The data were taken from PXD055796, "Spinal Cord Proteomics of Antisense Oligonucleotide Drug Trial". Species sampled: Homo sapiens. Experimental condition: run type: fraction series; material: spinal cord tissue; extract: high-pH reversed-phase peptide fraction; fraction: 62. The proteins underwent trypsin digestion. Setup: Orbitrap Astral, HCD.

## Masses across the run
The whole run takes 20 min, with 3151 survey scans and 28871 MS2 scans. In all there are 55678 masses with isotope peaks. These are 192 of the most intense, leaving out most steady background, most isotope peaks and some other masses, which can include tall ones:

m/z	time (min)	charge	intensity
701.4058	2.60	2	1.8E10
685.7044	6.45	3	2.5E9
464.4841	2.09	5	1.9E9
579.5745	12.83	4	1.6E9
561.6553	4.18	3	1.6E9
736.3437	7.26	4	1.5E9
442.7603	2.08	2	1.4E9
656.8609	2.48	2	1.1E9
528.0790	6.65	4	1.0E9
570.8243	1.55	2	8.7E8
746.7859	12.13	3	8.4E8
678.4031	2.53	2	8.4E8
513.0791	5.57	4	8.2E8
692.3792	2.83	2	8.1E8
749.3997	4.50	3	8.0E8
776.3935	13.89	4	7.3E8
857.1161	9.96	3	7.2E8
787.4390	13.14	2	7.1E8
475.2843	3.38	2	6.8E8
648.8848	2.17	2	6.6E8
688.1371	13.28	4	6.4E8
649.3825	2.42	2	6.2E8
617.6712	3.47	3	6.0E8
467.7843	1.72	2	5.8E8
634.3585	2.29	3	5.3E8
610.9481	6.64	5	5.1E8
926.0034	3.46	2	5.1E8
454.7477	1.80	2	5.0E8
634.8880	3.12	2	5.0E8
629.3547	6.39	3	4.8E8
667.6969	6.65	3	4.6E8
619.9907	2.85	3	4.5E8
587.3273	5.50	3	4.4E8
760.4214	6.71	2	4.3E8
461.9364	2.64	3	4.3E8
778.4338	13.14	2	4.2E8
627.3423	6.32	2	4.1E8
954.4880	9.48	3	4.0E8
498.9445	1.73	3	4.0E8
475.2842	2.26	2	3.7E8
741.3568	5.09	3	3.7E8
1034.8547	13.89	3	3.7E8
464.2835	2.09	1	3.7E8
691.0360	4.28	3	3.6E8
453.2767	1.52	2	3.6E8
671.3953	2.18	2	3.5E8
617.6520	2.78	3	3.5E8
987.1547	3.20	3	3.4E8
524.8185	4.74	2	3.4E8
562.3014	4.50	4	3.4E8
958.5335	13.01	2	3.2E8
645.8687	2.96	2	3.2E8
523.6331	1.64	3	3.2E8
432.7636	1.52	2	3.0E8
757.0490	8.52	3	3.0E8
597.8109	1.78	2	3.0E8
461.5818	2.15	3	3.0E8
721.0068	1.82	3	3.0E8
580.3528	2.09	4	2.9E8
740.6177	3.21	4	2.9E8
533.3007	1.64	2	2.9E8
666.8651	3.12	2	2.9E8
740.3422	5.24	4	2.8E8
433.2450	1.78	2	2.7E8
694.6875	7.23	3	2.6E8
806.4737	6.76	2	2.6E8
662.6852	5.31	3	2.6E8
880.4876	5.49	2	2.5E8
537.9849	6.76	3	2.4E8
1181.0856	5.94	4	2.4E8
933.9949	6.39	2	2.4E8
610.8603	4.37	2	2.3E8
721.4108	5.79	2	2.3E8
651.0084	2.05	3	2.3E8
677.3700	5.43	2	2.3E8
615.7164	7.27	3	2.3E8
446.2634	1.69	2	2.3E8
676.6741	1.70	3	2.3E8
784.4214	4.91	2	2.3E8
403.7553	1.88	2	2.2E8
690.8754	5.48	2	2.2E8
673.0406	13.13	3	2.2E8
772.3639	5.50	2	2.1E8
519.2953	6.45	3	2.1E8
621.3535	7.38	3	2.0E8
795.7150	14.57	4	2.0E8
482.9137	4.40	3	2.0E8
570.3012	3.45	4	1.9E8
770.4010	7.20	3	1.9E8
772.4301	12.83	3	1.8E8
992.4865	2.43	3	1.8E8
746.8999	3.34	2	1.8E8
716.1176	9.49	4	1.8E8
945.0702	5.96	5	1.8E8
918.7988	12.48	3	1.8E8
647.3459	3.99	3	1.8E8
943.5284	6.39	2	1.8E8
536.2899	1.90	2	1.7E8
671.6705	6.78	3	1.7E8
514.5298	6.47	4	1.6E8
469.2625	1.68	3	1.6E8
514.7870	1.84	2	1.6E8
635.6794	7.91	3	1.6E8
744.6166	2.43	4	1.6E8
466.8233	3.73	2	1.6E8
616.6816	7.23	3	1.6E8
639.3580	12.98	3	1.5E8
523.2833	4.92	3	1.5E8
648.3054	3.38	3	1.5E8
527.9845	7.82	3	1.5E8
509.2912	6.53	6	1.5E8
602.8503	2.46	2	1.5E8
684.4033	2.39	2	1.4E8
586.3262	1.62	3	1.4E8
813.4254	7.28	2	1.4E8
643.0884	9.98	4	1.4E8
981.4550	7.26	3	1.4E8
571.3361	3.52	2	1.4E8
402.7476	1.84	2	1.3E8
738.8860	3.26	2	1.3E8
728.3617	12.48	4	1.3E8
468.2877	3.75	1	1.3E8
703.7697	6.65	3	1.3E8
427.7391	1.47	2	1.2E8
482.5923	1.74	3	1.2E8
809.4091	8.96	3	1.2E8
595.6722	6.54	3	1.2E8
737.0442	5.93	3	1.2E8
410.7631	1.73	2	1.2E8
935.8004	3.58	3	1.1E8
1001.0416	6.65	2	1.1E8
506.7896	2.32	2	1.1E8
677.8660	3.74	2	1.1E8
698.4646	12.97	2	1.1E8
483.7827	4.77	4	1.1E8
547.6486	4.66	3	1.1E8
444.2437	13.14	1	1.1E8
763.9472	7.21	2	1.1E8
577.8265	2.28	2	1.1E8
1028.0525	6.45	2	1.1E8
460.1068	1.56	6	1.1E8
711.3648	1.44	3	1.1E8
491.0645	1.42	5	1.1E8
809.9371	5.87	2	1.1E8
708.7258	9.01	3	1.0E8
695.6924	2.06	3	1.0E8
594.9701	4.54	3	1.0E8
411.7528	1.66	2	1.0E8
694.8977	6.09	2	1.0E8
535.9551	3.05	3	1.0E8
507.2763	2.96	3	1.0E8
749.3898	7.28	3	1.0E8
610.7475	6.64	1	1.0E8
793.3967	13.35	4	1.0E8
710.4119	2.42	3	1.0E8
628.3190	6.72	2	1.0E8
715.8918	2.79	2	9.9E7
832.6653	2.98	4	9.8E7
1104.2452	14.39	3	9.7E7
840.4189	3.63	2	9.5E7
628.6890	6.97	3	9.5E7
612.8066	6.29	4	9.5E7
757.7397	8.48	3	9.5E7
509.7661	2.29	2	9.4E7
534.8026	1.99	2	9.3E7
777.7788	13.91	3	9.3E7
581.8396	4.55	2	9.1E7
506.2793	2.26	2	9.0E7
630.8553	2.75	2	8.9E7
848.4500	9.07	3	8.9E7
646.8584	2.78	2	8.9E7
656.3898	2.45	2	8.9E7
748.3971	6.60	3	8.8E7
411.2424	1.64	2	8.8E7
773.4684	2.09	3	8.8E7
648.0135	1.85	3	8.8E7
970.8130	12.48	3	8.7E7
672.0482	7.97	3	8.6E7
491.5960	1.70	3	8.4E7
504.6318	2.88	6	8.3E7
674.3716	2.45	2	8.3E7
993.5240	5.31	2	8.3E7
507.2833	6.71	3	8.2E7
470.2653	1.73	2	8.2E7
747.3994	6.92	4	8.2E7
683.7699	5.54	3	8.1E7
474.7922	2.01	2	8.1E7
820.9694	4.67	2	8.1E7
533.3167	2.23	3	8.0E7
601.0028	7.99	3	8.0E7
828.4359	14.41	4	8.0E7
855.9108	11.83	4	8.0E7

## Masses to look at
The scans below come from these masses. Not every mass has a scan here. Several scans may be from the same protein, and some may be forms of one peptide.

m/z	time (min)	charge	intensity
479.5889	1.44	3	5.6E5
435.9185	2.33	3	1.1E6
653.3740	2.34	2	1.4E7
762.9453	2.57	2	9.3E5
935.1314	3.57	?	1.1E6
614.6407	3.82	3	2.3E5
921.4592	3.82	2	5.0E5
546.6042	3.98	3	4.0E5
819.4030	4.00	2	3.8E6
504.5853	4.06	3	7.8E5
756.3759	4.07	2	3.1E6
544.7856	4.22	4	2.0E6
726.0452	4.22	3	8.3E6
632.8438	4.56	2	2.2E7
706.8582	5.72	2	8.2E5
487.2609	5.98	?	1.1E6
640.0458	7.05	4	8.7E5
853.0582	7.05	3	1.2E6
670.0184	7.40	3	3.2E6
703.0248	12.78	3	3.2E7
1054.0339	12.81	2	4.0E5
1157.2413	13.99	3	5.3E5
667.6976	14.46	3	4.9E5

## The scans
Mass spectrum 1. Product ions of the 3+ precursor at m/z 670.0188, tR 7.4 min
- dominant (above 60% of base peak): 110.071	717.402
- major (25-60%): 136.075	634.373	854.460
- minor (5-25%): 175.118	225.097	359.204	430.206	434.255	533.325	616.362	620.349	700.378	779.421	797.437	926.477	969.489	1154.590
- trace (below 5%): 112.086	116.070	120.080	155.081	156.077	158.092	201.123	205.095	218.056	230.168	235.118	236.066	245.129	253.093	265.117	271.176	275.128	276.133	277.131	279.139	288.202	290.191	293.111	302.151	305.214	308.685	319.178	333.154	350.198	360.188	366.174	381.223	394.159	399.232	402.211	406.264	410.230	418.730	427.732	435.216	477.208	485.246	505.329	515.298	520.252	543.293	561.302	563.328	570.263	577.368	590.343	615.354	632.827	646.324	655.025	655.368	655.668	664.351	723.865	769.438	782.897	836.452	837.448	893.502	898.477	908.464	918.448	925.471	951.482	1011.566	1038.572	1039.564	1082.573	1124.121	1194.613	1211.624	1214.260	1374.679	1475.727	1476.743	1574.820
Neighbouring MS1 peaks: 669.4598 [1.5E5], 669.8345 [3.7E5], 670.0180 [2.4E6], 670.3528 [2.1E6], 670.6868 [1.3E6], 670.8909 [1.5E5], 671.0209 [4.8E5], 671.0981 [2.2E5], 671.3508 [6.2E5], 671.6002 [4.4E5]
Fragment matches: 175.118 = y1 | 288.202 = y2 | 563.328 = y4 | 620.349 = y5 | 717.402 = y6 | 359.204 = y6^2 | 854.460 = y7 | 427.732 = y7^2 | 969.489 = y8 | 485.246 = y8^2 | 1082.573 = y9 | 1211.624 = y10 | 1374.679 = y11 | 1475.727 = y12 | 434.255 = b1 | 533.325 = b2 | 634.373 = b3 | 797.437 = b4 | 926.477 = b5 | 1039.564 = b6 | 1154.590 = b7 | 646.324 = b8^2 | 158.092 = y1-17 | 271.176 = y2-17 | 399.232 = y3-17 | 700.378 = y6-17 | 951.482 = y8-18 | 616.362 = b3-18 | 779.421 = b4-18 | 908.464 = b5-18 | 406.264 = a1 | 505.329 = a2 | 769.438 = a4 | 898.477 = a5 | 1011.566 = a6 | 664.351 = parent-17^3 | 155.081 = PG internal | 201.123 = VT internal | 205.095 = GF internal | 225.097 = DH-28 internal | 235.118 = HP internal | 253.093 = DH internal | 265.117 = TY internal | 276.133 = FQ internal | 293.111 = YE internal | 302.151 = PGF internal | 333.154 = GFQ internal | 366.174 = LDH internal | 394.159 = TYE internal | 430.206 = PGFQ internal | 543.293 = PGFQI internal | 110.071 = Imm-H | 112.086 = Imm-R-17 | 120.080 = Imm-F | 136.075 = Imm-Y | 305.214 = whole tag | 1476.743 = y12 isotope
Potential peptides:
  [+304.2071]-EVTYELDHPGFQIR: 0.99
Source protein: CCR4-NOT transcription complex subunit 1 (CNOT1, A5YKK6)

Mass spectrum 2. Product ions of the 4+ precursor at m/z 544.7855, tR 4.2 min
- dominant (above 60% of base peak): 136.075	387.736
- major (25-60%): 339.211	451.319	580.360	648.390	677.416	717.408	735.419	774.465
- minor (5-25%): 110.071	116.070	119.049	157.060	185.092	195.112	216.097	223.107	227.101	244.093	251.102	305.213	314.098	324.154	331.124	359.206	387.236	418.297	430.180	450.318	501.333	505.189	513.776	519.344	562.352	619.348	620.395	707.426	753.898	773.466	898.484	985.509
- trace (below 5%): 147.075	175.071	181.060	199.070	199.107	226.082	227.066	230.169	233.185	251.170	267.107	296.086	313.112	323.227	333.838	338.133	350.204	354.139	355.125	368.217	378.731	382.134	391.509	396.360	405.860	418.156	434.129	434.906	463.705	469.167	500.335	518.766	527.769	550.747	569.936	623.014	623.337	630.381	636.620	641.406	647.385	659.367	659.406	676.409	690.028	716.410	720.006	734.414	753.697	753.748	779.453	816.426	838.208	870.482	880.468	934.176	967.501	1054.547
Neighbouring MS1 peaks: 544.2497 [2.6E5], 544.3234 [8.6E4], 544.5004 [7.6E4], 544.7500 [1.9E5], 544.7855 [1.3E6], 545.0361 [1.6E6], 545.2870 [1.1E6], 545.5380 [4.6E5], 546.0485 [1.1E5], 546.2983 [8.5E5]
Fragment matches: 451.319 = y1 | 580.360 = y2 | 677.416 = y3 | 339.211 = y3^2 | 774.465 = y4 | 387.736 = y4^2 | 418.297 = b1 | 519.344 = b2 | 648.390 = b3 | 735.419 = b4 | 898.484 = b5 | 985.509 = b6 | 562.352 = y2-18 | 659.406 = y3-18 | 378.731 = y4-18^2 | 501.333 = b2-18 | 630.381 = b3-18 | 717.408 = b4-18 | 880.468 = b5-18 | 967.501 = b6-18 | 1054.547 = b7-18 | 620.395 = a3 | 707.426 = a4 | 870.482 = a5 | 147.075 = SS-28 internal | 157.060 = SS-18 internal | 175.071 = SS internal | 195.112 = PP internal | 199.107 = PE-28 internal | 216.097 = SQ internal | 223.107 = SY-28 internal | 227.101 = PE internal | 244.093 = QD internal | 251.102 = SY internal | 313.112 = SQD-18 internal | 324.154 = PPE internal | 331.124 = SQD internal | 338.133 = SYS internal | 418.156 = SSQD internal | 136.075 = Imm-Y | 305.213 = whole tag
Potential peptides:
  [+304.2071]-LTESYSSSQDPPEK[+304.2071]: 0.99
Source protein: Ubiquitin-like modifier-activating enzyme 1 (UBA1, P22314)

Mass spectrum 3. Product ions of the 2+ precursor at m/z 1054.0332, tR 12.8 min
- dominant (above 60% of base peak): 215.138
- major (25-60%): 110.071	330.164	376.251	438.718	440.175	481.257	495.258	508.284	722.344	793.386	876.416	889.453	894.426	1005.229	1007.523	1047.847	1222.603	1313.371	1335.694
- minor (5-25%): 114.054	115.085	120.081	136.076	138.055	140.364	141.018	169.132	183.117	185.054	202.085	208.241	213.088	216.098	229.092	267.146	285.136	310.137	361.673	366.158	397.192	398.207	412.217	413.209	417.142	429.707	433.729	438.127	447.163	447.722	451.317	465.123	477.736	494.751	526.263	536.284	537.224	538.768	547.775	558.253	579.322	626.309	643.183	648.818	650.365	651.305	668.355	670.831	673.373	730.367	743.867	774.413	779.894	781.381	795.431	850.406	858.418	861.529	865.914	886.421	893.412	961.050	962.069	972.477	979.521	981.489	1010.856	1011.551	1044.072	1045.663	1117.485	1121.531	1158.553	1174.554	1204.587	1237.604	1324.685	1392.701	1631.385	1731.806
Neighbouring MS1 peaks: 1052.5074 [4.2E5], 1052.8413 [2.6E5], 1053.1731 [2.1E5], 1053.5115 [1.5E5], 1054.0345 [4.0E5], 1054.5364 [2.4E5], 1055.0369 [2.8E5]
Fragment matches: 215.138 = y2 | 330.164 = y3 | 1731.806 = y16 | 376.251 = b1 | 536.284 = b2 | 722.344 = b4 | 793.386 = b5 | 894.426 = b6 | 1007.523 = b7 | 1222.603 = b9 | 1335.694 = b10 | 876.416 = b6-18 | 1204.587 = b9-18 | 508.284 = a2 | 579.322 = a3 | 979.521 = a7
Potential peptides:
  [+304.2071]-AC[+57.0215]ADATLSQITNNIDPV: 0.99
Source protein: Guanine nucleotide-binding protein G(I)/G(S)/G(T) subunit beta-1 (GNB1, P62873)

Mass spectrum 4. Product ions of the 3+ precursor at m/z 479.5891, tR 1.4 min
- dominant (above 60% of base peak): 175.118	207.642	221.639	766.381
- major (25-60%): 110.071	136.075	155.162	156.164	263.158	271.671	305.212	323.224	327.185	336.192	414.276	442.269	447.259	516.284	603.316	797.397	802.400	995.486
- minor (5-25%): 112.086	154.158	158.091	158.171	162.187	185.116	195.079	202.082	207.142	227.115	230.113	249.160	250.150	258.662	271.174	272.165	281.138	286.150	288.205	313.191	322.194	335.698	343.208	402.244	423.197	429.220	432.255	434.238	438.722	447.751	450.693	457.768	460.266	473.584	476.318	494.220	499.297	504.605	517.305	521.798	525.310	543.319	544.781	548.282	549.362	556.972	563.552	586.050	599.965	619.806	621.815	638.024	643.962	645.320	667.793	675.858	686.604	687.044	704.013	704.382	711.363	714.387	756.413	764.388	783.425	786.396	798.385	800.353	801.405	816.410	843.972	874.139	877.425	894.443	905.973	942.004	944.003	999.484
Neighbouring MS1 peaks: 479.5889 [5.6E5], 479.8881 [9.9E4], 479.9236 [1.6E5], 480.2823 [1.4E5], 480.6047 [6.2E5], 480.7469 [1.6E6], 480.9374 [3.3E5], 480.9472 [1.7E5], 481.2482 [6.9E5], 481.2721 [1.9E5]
Fragment matches: 175.118 = y1 | 288.205 = y2 | 402.244 = y3 | 516.284 = y4 | 603.316 = y5 | 766.381 = y6 | 894.443 = y7 | 995.486 = y8 | 442.269 = b1 | 221.639 = b1^2 | 543.319 = b2 | 272.165 = b2^2 | 336.192 = b3^2 | 158.091 = y1-17 | 271.174 = y2-17 | 438.722 = y7-18^2 | 525.310 = b2-18 | 263.158 = b2-18^2 | 327.185 = b3-18^2 | 414.276 = a1 | 473.584 = parent-18^3 | 202.082 = SN internal | 230.113 = TQ internal | 110.071 = Imm-H | 112.086 = Imm-R-17 | 136.075 = Imm-Y | 305.212 = whole tag
Potential peptides:
  [+304.2071]-HTQYSNNIR: 0.99
Source protein: Ubiquitin-like modifier-activating enzyme 1 (UBA1, P22314)

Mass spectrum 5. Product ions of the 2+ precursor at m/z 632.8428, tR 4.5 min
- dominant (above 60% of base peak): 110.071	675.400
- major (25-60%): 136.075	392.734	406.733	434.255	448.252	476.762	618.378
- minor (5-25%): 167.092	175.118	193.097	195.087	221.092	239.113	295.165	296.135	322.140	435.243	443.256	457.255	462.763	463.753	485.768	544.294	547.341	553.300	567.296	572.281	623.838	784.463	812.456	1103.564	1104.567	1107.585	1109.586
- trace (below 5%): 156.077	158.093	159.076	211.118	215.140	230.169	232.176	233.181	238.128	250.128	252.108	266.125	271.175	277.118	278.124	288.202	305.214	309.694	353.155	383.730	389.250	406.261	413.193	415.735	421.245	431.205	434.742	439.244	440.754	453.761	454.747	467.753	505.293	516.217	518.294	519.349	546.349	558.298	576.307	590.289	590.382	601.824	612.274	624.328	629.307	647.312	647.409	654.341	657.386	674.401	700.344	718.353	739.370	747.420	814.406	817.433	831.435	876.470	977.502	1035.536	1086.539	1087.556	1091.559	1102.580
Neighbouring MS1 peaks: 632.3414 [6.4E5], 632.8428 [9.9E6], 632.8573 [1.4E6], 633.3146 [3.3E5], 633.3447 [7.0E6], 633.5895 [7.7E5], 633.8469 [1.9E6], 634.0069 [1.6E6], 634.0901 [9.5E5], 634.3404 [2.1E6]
Fragment matches: 295.165 = y2 | 590.289 = y5 | 647.312 = y6 | 718.353 = y7 | 831.435 = y8 | 434.255 = b1 | 547.341 = b2 | 618.378 = b3 | 675.400 = b4 | 812.456 = b5 | 406.733 = b5^2 | 457.255 = b6^2 | 485.768 = b7^2 | 567.296 = b8^2 | 572.281 = y5-18 | 629.307 = y6-18 | 700.344 = y7-18 | 657.386 = b4-18 | 448.252 = b6-18^2 | 476.762 = b7-18^2 | 558.298 = b8-18^2 | 406.261 = a1 | 519.349 = a2 | 590.382 = a3 | 784.463 = a5 | 623.838 = parent-18^2 | 624.328 = parent-17^2 | 159.076 = TG internal | 167.092 = GH-28 internal | 193.097 = GY-28 internal | 195.087 = GH internal | 211.118 = HT-28 internal | 221.092 = GY internal | 239.113 = HT internal | 266.125 = AGH internal | 278.124 = GHT-18 internal | 296.135 = GHT internal | 322.140 = TGY internal | 353.155 = GHTG internal | 110.071 = Imm-H | 136.075 = Imm-Y | 305.214 = whole tag
Potential peptides:
  [+304.2071]-ELAGHTGYL: 0.99
Source protein: Guanine nucleotide-binding protein G(I)/G(S)/G(T) subunit beta-1 (GNB1, P62873)

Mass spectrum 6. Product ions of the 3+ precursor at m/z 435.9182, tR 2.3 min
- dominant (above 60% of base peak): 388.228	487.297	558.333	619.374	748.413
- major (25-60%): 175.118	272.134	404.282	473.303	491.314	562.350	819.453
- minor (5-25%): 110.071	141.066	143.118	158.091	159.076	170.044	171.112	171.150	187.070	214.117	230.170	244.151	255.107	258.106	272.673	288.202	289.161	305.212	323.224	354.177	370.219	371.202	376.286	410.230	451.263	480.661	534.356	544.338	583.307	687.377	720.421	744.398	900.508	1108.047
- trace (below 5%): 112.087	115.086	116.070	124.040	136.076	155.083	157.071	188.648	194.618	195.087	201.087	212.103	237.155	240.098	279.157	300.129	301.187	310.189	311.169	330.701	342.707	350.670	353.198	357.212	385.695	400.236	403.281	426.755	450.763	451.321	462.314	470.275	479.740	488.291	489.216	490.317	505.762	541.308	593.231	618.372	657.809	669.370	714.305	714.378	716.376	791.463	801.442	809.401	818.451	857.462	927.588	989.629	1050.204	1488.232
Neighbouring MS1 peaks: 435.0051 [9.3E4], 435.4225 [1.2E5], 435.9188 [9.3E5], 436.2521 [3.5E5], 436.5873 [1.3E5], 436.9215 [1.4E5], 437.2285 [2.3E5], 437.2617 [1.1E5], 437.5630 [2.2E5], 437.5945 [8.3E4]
Fragment matches: 175.118 = y1 | 289.161 = y2 | 388.228 = y3 | 194.618 = y3^2 | 487.297 = y4 | 244.151 = y4^2 | 558.333 = y5 | 687.377 = y6 | 744.398 = y7 | 404.282 = b1 | 491.314 = b2 | 562.350 = b3 | 619.374 = b4 | 748.413 = b5 | 819.453 = b6 | 158.091 = y1-17 | 272.134 = y2-17 | 370.219 = y3-18 | 371.202 = y3-17 | 470.275 = y4-17 | 541.308 = y5-17 | 669.370 = y6-18 | 473.303 = b2-18 | 544.338 = b3-18 | 801.442 = b6-18 | 900.508 = b7-18 | 376.286 = a1 | 534.356 = a3 | 720.421 = a5 | 141.066 = SA-18 internal | 143.118 = AV-28 internal | 159.076 = SA internal | 171.112 = AV internal | 187.070 = GE internal | 201.087 = EA internal | 214.117 = VN internal | 240.098 = AGE-18 internal | 258.106 = AGE internal | 112.087 = Imm-R-17 | 305.212 = whole tag
Potential peptides:
  [+304.2071]-VSAGEAVVNR: 0.99
Source protein: Proteasome subunit beta type-9 (PSMB9, P28065)

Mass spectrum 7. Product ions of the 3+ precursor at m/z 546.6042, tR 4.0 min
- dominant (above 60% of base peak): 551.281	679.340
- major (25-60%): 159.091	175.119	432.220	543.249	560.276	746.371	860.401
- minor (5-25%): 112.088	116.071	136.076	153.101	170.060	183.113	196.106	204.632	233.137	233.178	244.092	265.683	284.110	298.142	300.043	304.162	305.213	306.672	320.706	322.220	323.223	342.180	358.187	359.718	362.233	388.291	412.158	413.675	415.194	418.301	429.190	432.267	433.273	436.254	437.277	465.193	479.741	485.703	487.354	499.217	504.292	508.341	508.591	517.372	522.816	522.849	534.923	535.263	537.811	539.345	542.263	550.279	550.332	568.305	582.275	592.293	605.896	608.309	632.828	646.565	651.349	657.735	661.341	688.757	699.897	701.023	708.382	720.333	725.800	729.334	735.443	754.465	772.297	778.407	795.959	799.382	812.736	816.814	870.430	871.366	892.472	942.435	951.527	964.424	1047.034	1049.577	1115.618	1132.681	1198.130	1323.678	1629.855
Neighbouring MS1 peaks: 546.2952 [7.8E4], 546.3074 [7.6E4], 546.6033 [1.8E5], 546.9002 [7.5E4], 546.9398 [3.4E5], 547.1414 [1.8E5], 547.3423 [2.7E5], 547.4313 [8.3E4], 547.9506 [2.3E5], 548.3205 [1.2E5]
Fragment matches: 175.119 = y1 | 304.162 = y2 | 432.220 = y3 | 560.276 = y4 | 860.401 = y6 | 436.254 = b1 | 551.281 = b2 | 679.340 = b3 | 778.407 = b4 | 415.194 = y3-17 | 542.263 = y4-18 | 543.249 = y4-17 | 729.334 = y5-17 | 942.435 = y7-17 | 535.263 = y8-18^2 | 651.349 = a3 | 244.092 = DQ internal | 429.190 = NWQ internal | 112.088 = Imm-R-17 | 159.091 = Imm-W | 305.213 = whole tag
Potential peptides:
  [+304.2071]-MDQVNWQQER: 0.99
Source protein: HBS1-like protein (HBS1L, Q9Y450)

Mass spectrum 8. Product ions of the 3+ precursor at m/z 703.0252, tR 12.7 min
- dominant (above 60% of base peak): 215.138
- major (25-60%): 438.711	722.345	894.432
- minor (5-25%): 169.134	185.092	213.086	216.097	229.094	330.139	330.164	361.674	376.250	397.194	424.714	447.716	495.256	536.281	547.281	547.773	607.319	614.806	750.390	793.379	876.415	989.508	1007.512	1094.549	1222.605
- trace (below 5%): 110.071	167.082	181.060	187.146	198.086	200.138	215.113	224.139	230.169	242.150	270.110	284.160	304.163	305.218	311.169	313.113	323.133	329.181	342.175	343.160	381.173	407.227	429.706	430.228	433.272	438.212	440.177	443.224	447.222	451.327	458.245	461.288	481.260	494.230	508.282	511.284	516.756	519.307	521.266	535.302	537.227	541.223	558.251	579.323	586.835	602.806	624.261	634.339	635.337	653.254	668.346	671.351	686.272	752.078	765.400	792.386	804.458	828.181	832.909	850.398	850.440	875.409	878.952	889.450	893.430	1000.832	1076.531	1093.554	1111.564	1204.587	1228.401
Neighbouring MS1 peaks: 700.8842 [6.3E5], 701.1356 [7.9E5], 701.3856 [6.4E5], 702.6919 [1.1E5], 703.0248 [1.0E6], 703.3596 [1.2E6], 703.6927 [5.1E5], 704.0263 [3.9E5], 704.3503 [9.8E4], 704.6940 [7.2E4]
Same neutral mass as scan 3, at another charge and at about the same time. Recurring here: scan 3's b2, b4, b5, b6, b7, b9, y2 and y3.
Fragment matches: 215.138 = y2 | 330.164 = y3 | 376.250 = b1 | 536.281 = b2 | 607.319 = b3 | 722.345 = b4 | 793.379 = b5 | 894.432 = b6 | 1007.512 = b7 | 1094.549 = b8 | 1222.605 = b9 | 876.415 = b6-18 | 989.508 = b7-18 | 1076.531 = b8-18 | 1204.587 = b9-18 | 508.282 = a2 | 579.323 = a3 | 185.092 = DP-28 internal | 198.086 = SQ-18 internal | 213.086 = DP internal | 216.097 = SQ internal | 229.094 = NN internal | 242.150 = QI internal | 311.169 = LSQ-18 internal | 329.181 = LSQ internal | 330.139 = TNN internal | 342.175 = NNI internal | 343.160 = NID internal | 430.228 = TLSQ internal | 443.224 = ITNN internal
Potential peptides:
  [+304.2071]-AC[+57.0215]ADATLSQITNNIDPV: 0.99
Source protein: Guanine nucleotide-binding protein G(I)/G(S)/G(T) subunit beta-1 (GNB1, P62873)

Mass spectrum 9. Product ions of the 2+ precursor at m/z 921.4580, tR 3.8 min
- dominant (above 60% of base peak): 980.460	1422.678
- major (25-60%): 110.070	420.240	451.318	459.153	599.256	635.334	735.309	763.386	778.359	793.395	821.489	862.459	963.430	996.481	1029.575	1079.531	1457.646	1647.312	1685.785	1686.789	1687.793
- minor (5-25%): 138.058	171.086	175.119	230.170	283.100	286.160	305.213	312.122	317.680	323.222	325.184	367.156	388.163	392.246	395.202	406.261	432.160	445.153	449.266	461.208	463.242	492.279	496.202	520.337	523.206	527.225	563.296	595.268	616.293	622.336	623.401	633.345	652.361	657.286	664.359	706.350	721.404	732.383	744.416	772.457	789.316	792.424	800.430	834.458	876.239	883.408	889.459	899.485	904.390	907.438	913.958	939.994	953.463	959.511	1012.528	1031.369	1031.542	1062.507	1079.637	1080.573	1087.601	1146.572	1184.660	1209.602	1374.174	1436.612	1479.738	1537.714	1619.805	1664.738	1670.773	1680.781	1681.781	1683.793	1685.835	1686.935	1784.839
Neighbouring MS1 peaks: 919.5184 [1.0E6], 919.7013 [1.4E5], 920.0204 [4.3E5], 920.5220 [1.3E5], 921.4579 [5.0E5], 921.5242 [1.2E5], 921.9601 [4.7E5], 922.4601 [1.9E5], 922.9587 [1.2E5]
Fragment matches: 175.119 = y1 | 883.408 = y7 | 980.460 = y8 | 1079.531 = y9 | 1422.678 = y12 | 420.240 = b1 | 635.334 = b3 | 763.386 = b4 | 862.459 = b5 | 959.511 = b6 | 1209.602 = b8 | 616.293 = y5-17 | 963.430 = y8-17 | 1062.507 = y9-17 | 392.246 = a1 | 834.458 = a5 | 325.184 = QVP internal | 388.163 = C[+57.0215]LN internal | 735.309 = PSYC[+57.0215]LN internal | 305.213 = whole tag
Potential peptides:
  [+304.2071]-DNTQVPSYC[+57.0215]LNAR: 0.99
Source protein: TBC1 domain family member 24 (TBC1D24, Q9ULP9)

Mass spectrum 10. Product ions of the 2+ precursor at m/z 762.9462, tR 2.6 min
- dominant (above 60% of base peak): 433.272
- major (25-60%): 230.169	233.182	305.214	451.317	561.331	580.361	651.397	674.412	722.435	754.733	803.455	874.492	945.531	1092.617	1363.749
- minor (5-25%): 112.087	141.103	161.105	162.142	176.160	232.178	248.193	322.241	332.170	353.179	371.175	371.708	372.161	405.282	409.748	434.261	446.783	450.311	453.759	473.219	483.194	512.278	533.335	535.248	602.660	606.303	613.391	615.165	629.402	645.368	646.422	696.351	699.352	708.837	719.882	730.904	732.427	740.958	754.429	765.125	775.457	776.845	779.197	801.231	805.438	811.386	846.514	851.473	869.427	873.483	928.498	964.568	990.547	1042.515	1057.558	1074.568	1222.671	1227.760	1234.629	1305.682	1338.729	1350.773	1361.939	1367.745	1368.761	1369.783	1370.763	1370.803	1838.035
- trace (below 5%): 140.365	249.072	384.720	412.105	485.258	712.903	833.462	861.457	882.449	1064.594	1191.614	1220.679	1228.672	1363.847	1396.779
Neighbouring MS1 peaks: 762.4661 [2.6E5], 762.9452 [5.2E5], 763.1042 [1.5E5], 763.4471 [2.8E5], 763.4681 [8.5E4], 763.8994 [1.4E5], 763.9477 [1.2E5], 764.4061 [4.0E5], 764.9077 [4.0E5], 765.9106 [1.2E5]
Fragment matches: 451.317 = y1 | 580.361 = y2 | 651.397 = y3 | 722.435 = y4 | 851.473 = y5 | 964.568 = y6 | 1092.617 = y7 | 433.272 = b1 | 561.331 = b2 | 674.412 = b3 | 803.455 = b4 | 874.492 = b5 | 945.531 = b6 | 1074.568 = b7 | 833.462 = y5-18 | 928.498 = b6-17 | 533.335 = a2 | 646.422 = a3 | 775.457 = a4 | 754.429 = parent-17^2 | 305.214 = whole tag
Potential peptides:
  [+304.2071]-QQLEAAEK[+304.2071]: 0.99
Source protein: CAP-Gly domain-containing linker protein 1 (CLIP1, P30622)

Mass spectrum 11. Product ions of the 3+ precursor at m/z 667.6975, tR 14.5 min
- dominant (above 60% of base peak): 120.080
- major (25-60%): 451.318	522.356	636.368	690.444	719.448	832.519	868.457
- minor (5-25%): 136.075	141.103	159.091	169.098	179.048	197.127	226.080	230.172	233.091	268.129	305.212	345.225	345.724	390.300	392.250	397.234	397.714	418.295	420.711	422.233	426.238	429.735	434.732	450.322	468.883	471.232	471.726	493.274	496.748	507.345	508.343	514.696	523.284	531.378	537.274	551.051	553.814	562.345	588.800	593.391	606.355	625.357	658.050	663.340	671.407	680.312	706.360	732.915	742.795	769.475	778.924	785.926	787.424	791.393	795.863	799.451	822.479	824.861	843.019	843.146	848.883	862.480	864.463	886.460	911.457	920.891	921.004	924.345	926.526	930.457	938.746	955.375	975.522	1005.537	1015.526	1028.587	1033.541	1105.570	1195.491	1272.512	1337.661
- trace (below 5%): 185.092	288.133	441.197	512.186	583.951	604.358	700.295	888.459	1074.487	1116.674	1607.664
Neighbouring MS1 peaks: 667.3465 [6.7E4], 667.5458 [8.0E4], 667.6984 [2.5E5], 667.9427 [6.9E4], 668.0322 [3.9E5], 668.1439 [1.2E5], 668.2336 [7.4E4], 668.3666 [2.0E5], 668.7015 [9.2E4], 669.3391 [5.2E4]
Fragment matches: 451.318 = y1 | 522.356 = y2 | 593.391 = y3 | 690.444 = y4 | 345.724 = y4^2 | 523.284 = b2 | 636.368 = b3 | 886.460 = b5 | 1033.541 = b6 | 868.457 = b5-18 | 1015.526 = b6-18 | 1005.537 = a6 | 120.080 = Imm-F | 136.075 = Imm-Y | 305.212 = whole tag
Potential peptides:
  [+304.2071]-SMLYSFFMPAAK[+304.2071]: 0.99
Source protein: Ubiquitin-like modifier-activating enzyme 1 (UBA1, P22314)

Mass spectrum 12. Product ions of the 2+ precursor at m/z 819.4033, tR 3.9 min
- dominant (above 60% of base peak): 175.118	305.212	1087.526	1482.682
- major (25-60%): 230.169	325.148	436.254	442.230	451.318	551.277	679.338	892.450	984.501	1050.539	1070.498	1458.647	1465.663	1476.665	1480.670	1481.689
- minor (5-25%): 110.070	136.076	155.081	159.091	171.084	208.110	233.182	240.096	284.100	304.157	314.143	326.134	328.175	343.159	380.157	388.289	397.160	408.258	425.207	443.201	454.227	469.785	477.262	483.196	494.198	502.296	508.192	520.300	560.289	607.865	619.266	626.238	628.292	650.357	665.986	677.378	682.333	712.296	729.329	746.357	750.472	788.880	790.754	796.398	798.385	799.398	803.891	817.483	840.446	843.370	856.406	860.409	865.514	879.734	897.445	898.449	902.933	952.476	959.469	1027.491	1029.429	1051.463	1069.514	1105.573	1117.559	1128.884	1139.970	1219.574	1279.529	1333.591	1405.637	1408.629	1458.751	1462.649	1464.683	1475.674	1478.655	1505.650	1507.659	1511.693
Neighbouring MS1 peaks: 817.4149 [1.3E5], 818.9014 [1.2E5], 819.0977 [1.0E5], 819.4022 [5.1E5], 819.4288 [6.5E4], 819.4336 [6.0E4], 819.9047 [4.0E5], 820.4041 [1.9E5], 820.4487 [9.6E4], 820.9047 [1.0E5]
The same neutral mass as scan 7, at another charge and at about the same time. Shared peaks include scan 7's b1, b2, b3, y1 and y2.
Fragment matches: 175.118 = y1 | 304.157 = y2 | 746.357 = y5 | 959.469 = y7 | 1087.526 = y8 | 436.254 = b1 | 551.277 = b2 | 679.338 = b3 | 892.450 = b5 | 729.329 = y5-17 | 843.370 = y6-17 | 1069.514 = y8-18 | 1070.498 = y8-17 | 408.258 = a1 | 343.159 = DQV internal | 443.201 = WQQ internal | 159.091 = Imm-W | 305.212 = whole tag
Potential peptides:
  [+304.2071]-MDQVNWQQER: 0.99
Source protein: HBS1-like protein (HBS1L, Q9Y450)

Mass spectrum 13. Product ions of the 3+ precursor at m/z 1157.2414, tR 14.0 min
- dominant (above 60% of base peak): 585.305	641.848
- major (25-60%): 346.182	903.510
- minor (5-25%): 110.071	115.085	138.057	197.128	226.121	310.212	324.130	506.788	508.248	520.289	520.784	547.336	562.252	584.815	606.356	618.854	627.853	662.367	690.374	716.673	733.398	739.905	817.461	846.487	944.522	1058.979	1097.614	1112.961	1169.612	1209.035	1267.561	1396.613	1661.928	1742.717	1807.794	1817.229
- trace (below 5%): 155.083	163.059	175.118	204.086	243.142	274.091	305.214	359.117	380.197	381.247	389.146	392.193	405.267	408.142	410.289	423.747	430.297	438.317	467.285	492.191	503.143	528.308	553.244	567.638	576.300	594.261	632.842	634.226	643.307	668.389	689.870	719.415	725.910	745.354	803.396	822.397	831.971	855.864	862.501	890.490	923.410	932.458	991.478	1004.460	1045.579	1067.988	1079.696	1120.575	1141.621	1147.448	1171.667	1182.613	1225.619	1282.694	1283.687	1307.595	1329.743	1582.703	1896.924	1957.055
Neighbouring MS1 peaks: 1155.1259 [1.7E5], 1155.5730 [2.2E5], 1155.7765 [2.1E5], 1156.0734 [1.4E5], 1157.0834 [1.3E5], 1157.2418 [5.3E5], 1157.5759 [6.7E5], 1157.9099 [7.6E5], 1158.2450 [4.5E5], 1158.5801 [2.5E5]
Fragment matches: 175.118 = y1 | 346.182 = y3 | 562.252 = y5 | 803.396 = y7 | 932.458 = y8 | 1267.561 = y11 | 1396.613 = y12 | 1582.703 = y13 | 855.864 = y14^2 | 1807.794 = y15 | 547.336 = b2 | 662.367 = b3 | 733.398 = b4 | 846.487 = b5 | 903.510 = b6 | 520.784 = b7^2 | 1169.612 = b8 | 585.305 = b8^2 | 1282.694 = b9 | 641.848 = b9^2 | 690.374 = b10^2 | 739.905 = b11^2 | 831.971 = b13^2 | 944.522 = b15^2 | 576.300 = b8-18^2 | 632.842 = b9-18^2 | 197.128 = PV internal | 310.212 = LPV internal | 324.130 = GHE internal | 381.247 = PVLA internal | 606.356 = PVLAPQ internal | 110.071 = Imm-H | 305.214 = whole tag | 1283.687 = b9 isotope
Potential peptides:
  [+304.2071]-ELDALGHELPVLAPQWEGYDELQTDGNR: 0.99
Source protein: BH3-interacting domain death agonist (BID, P55957)

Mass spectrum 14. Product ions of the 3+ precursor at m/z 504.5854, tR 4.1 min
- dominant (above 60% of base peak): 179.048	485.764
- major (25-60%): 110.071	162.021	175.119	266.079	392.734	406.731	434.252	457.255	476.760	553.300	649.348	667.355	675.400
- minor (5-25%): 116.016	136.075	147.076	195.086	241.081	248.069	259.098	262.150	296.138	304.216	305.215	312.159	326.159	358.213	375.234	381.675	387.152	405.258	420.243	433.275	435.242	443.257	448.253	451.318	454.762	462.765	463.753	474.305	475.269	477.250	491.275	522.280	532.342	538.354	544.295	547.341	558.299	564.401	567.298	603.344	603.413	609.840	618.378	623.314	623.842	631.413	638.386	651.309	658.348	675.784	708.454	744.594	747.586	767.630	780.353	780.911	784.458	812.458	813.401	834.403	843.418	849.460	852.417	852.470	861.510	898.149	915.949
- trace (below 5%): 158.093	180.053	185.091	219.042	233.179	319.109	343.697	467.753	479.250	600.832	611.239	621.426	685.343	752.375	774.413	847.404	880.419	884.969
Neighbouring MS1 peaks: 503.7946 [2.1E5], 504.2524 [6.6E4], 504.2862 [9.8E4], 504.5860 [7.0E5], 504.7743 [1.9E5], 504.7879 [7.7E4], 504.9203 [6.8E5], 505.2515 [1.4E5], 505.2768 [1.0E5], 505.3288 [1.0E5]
Relative to scan 5, this peptide measures about 247.06 Da heavier. Recurring here: scan 5's b2, b3, b4, b5, b5^2, b6^2, b7^2 and b8^2.
Fragment matches: 179.048 = y1 | 266.079 = y2 | 434.252 = b1 | 547.341 = b2 | 618.378 = b3 | 675.400 = b4 | 812.458 = b5 | 406.731 = b5^2 | 457.255 = b6^2 | 485.764 = b7^2 | 567.298 = b8^2 | 623.842 = b9^2 | 667.355 = b10^2 | 248.069 = y2-18 | 448.253 = b6-18^2 | 476.760 = b7-18^2 | 558.299 = b8-18^2 | 658.348 = b10-18^2 | 784.458 = a5 | 195.086 = GH internal | 110.071 = Imm-H | 136.075 = Imm-Y | 305.215 = whole tag | 180.053 = y1 isotope
Potential peptides:
  [+304.2071]-ELAGHTGYLSC[+57.0215]: 0.99
Source protein: Guanine nucleotide-binding protein G(I)/G(S)/G(T) subunit beta-1 (GNB1, P62873)

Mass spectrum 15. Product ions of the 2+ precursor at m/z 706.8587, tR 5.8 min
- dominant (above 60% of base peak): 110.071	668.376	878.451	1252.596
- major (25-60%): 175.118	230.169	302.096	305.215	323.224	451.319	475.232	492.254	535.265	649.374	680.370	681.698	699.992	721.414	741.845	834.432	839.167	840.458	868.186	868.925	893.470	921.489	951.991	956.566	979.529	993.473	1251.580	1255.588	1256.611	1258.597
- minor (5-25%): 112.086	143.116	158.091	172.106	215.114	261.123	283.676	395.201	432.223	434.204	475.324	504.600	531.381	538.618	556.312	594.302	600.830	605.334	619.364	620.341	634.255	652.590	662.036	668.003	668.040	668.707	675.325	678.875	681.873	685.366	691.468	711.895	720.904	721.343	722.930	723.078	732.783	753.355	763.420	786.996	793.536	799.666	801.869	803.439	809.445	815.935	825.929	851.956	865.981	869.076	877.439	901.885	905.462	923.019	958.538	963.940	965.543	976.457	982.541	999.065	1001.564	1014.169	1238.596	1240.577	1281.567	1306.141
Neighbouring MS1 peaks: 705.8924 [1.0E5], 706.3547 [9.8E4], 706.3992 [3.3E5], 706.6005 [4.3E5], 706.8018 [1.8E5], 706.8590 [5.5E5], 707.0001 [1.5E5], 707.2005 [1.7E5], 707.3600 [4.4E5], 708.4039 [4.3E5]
Fragment matches: 175.118 = y1 | 395.201 = y3 | 492.254 = y4 | 878.451 = y7 | 993.473 = y8 | 535.265 = b2 | 721.343 = b3 | 1238.596 = b8 | 158.091 = y1-17 | 215.114 = y2-17 | 475.232 = y4-17 | 112.086 = Imm-R-17 | 305.215 = whole tag
Potential peptides:
  [+304.2071]-DDWTVPYGR: 0.99
Source protein: L-amino-acid oxidase (IL4I1, Q96RQ9)

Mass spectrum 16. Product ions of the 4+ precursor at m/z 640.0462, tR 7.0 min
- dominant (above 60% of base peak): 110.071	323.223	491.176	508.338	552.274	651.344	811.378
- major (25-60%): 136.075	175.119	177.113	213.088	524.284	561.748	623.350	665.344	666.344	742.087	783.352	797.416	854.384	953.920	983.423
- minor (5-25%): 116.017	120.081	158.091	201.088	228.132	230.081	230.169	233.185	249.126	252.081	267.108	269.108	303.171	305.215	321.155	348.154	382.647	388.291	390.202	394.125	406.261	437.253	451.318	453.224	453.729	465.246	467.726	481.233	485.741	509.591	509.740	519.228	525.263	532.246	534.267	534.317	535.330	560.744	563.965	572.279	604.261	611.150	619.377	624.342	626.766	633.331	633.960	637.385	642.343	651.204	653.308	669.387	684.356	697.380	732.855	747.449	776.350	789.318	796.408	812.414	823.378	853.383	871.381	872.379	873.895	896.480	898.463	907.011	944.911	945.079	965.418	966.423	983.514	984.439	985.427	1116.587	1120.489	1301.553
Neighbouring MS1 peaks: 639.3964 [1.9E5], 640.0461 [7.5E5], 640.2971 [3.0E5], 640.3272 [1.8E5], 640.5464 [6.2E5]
Fragment matches: 451.318 = y1 | 508.338 = y2 | 637.385 = y3 | 797.416 = y4 | 896.480 = y5 | 983.514 = y6 | 572.279 = y7^2 | 873.895 = y12^2 | 953.920 = y13^2 | 465.246 = b1 | 552.274 = b2 | 651.344 = b3 | 811.378 = b4 | 1301.553 = b8 | 619.377 = y3-18 | 390.202 = y4-18^2 | 944.911 = y13-18^2 | 534.267 = b2-18 | 633.331 = b3-18 | 437.253 = a1 | 524.284 = a2 | 623.350 = a3 | 394.125 = DYD internal | 491.176 = PDYD internal | 604.261 = PDYDL internal | 136.075 = Imm-Y | 305.215 = whole tag
Potential peptides:
  [+304.2071]-C[+57.0215]SVC[+57.0215]PDYDLC[+57.0215]SVC[+57.0215]EGK[+304.2071]: 0.99
Source protein: Sequestosome-1 (SQSTM1, Q13501)

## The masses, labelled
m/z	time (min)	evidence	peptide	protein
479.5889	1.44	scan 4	[+304.2071]-HTQYSNNIR	UBA1
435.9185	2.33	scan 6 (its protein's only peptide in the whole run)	[+304.2071]-VSAGEAVVNR	PSMB9 (rests on one peptide)
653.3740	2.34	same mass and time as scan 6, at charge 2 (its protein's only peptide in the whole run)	[+304.2071]-VSAGEAVVNR	PSMB9 (rests on one peptide)
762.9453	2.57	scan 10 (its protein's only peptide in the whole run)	[+304.2071]-QQLEAAEK[+304.2071]	CLIP1 (rests on one peptide)
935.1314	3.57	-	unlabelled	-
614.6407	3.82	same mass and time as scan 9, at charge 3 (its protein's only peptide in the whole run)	[+304.2071]-DNTQVPSYC[+57.0215]LNAR	TBC1D24 (rests on one peptide)
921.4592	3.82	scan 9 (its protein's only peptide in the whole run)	[+304.2071]-DNTQVPSYC[+57.0215]LNAR	TBC1D24 (rests on one peptide)
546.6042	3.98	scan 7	[+304.2071]-MDQVNWQQER	HBS1L
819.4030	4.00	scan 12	[+304.2071]-MDQVNWQQER	HBS1L
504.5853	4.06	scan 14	[+304.2071]-ELAGHTGYLSC[+57.0215]	GNB1
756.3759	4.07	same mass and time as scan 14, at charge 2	[+304.2071]-ELAGHTGYLSC[+57.0215]	GNB1
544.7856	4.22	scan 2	[+304.2071]-LTESYSSSQDPPEK[+304.2071]	UBA1
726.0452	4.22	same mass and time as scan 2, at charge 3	[+304.2071]-LTESYSSSQDPPEK[+304.2071]	UBA1
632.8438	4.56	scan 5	[+304.2071]-ELAGHTGYL	GNB1
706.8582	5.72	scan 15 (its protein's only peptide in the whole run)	[+304.2071]-DDWTVPYGR	IL4I1 (rests on one peptide)
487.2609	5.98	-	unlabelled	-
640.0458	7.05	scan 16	[+304.2071]-C[+57.0215]SVC[+57.0215]PDYDLC[+57.0215]SVC[+57.0215]EGK[+304.2071]	SQSTM1
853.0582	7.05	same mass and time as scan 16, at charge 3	[+304.2071]-C[+57.0215]SVC[+57.0215]PDYDLC[+57.0215]SVC[+57.0215]EGK[+304.2071]	SQSTM1
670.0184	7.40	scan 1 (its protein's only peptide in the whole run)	[+304.2071]-EVTYELDHPGFQIR	CNOT1 (rests on one peptide)
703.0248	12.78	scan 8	[+304.2071]-AC[+57.0215]ADATLSQITNNIDPV	GNB1
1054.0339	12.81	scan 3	[+304.2071]-AC[+57.0215]ADATLSQITNNIDPV	GNB1
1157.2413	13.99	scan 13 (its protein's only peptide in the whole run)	[+304.2071]-ELDALGHELPVLAPQWEGYDELQTDGNR	BID (rests on one peptide)
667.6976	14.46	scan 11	[+304.2071]-SMLYSFFMPAAK[+304.2071]	UBA1

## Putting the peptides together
- Scans 2, 4 and 11: 3 peptides of Ubiquitin-like modifier-activating enzyme 1 (UBA1, P22314). These scans cover residues 614-627, 715-723 and 995-1006 of its 1058 residues.
- Scans 3, 5, 8 and 14: 3 peptides of Guanine nucleotide-binding protein G(I)/G(S)/G(T) subunit beta-1 (GNB1, P62873). These scans cover residues 24-40 and 138-148 of its 340 residues.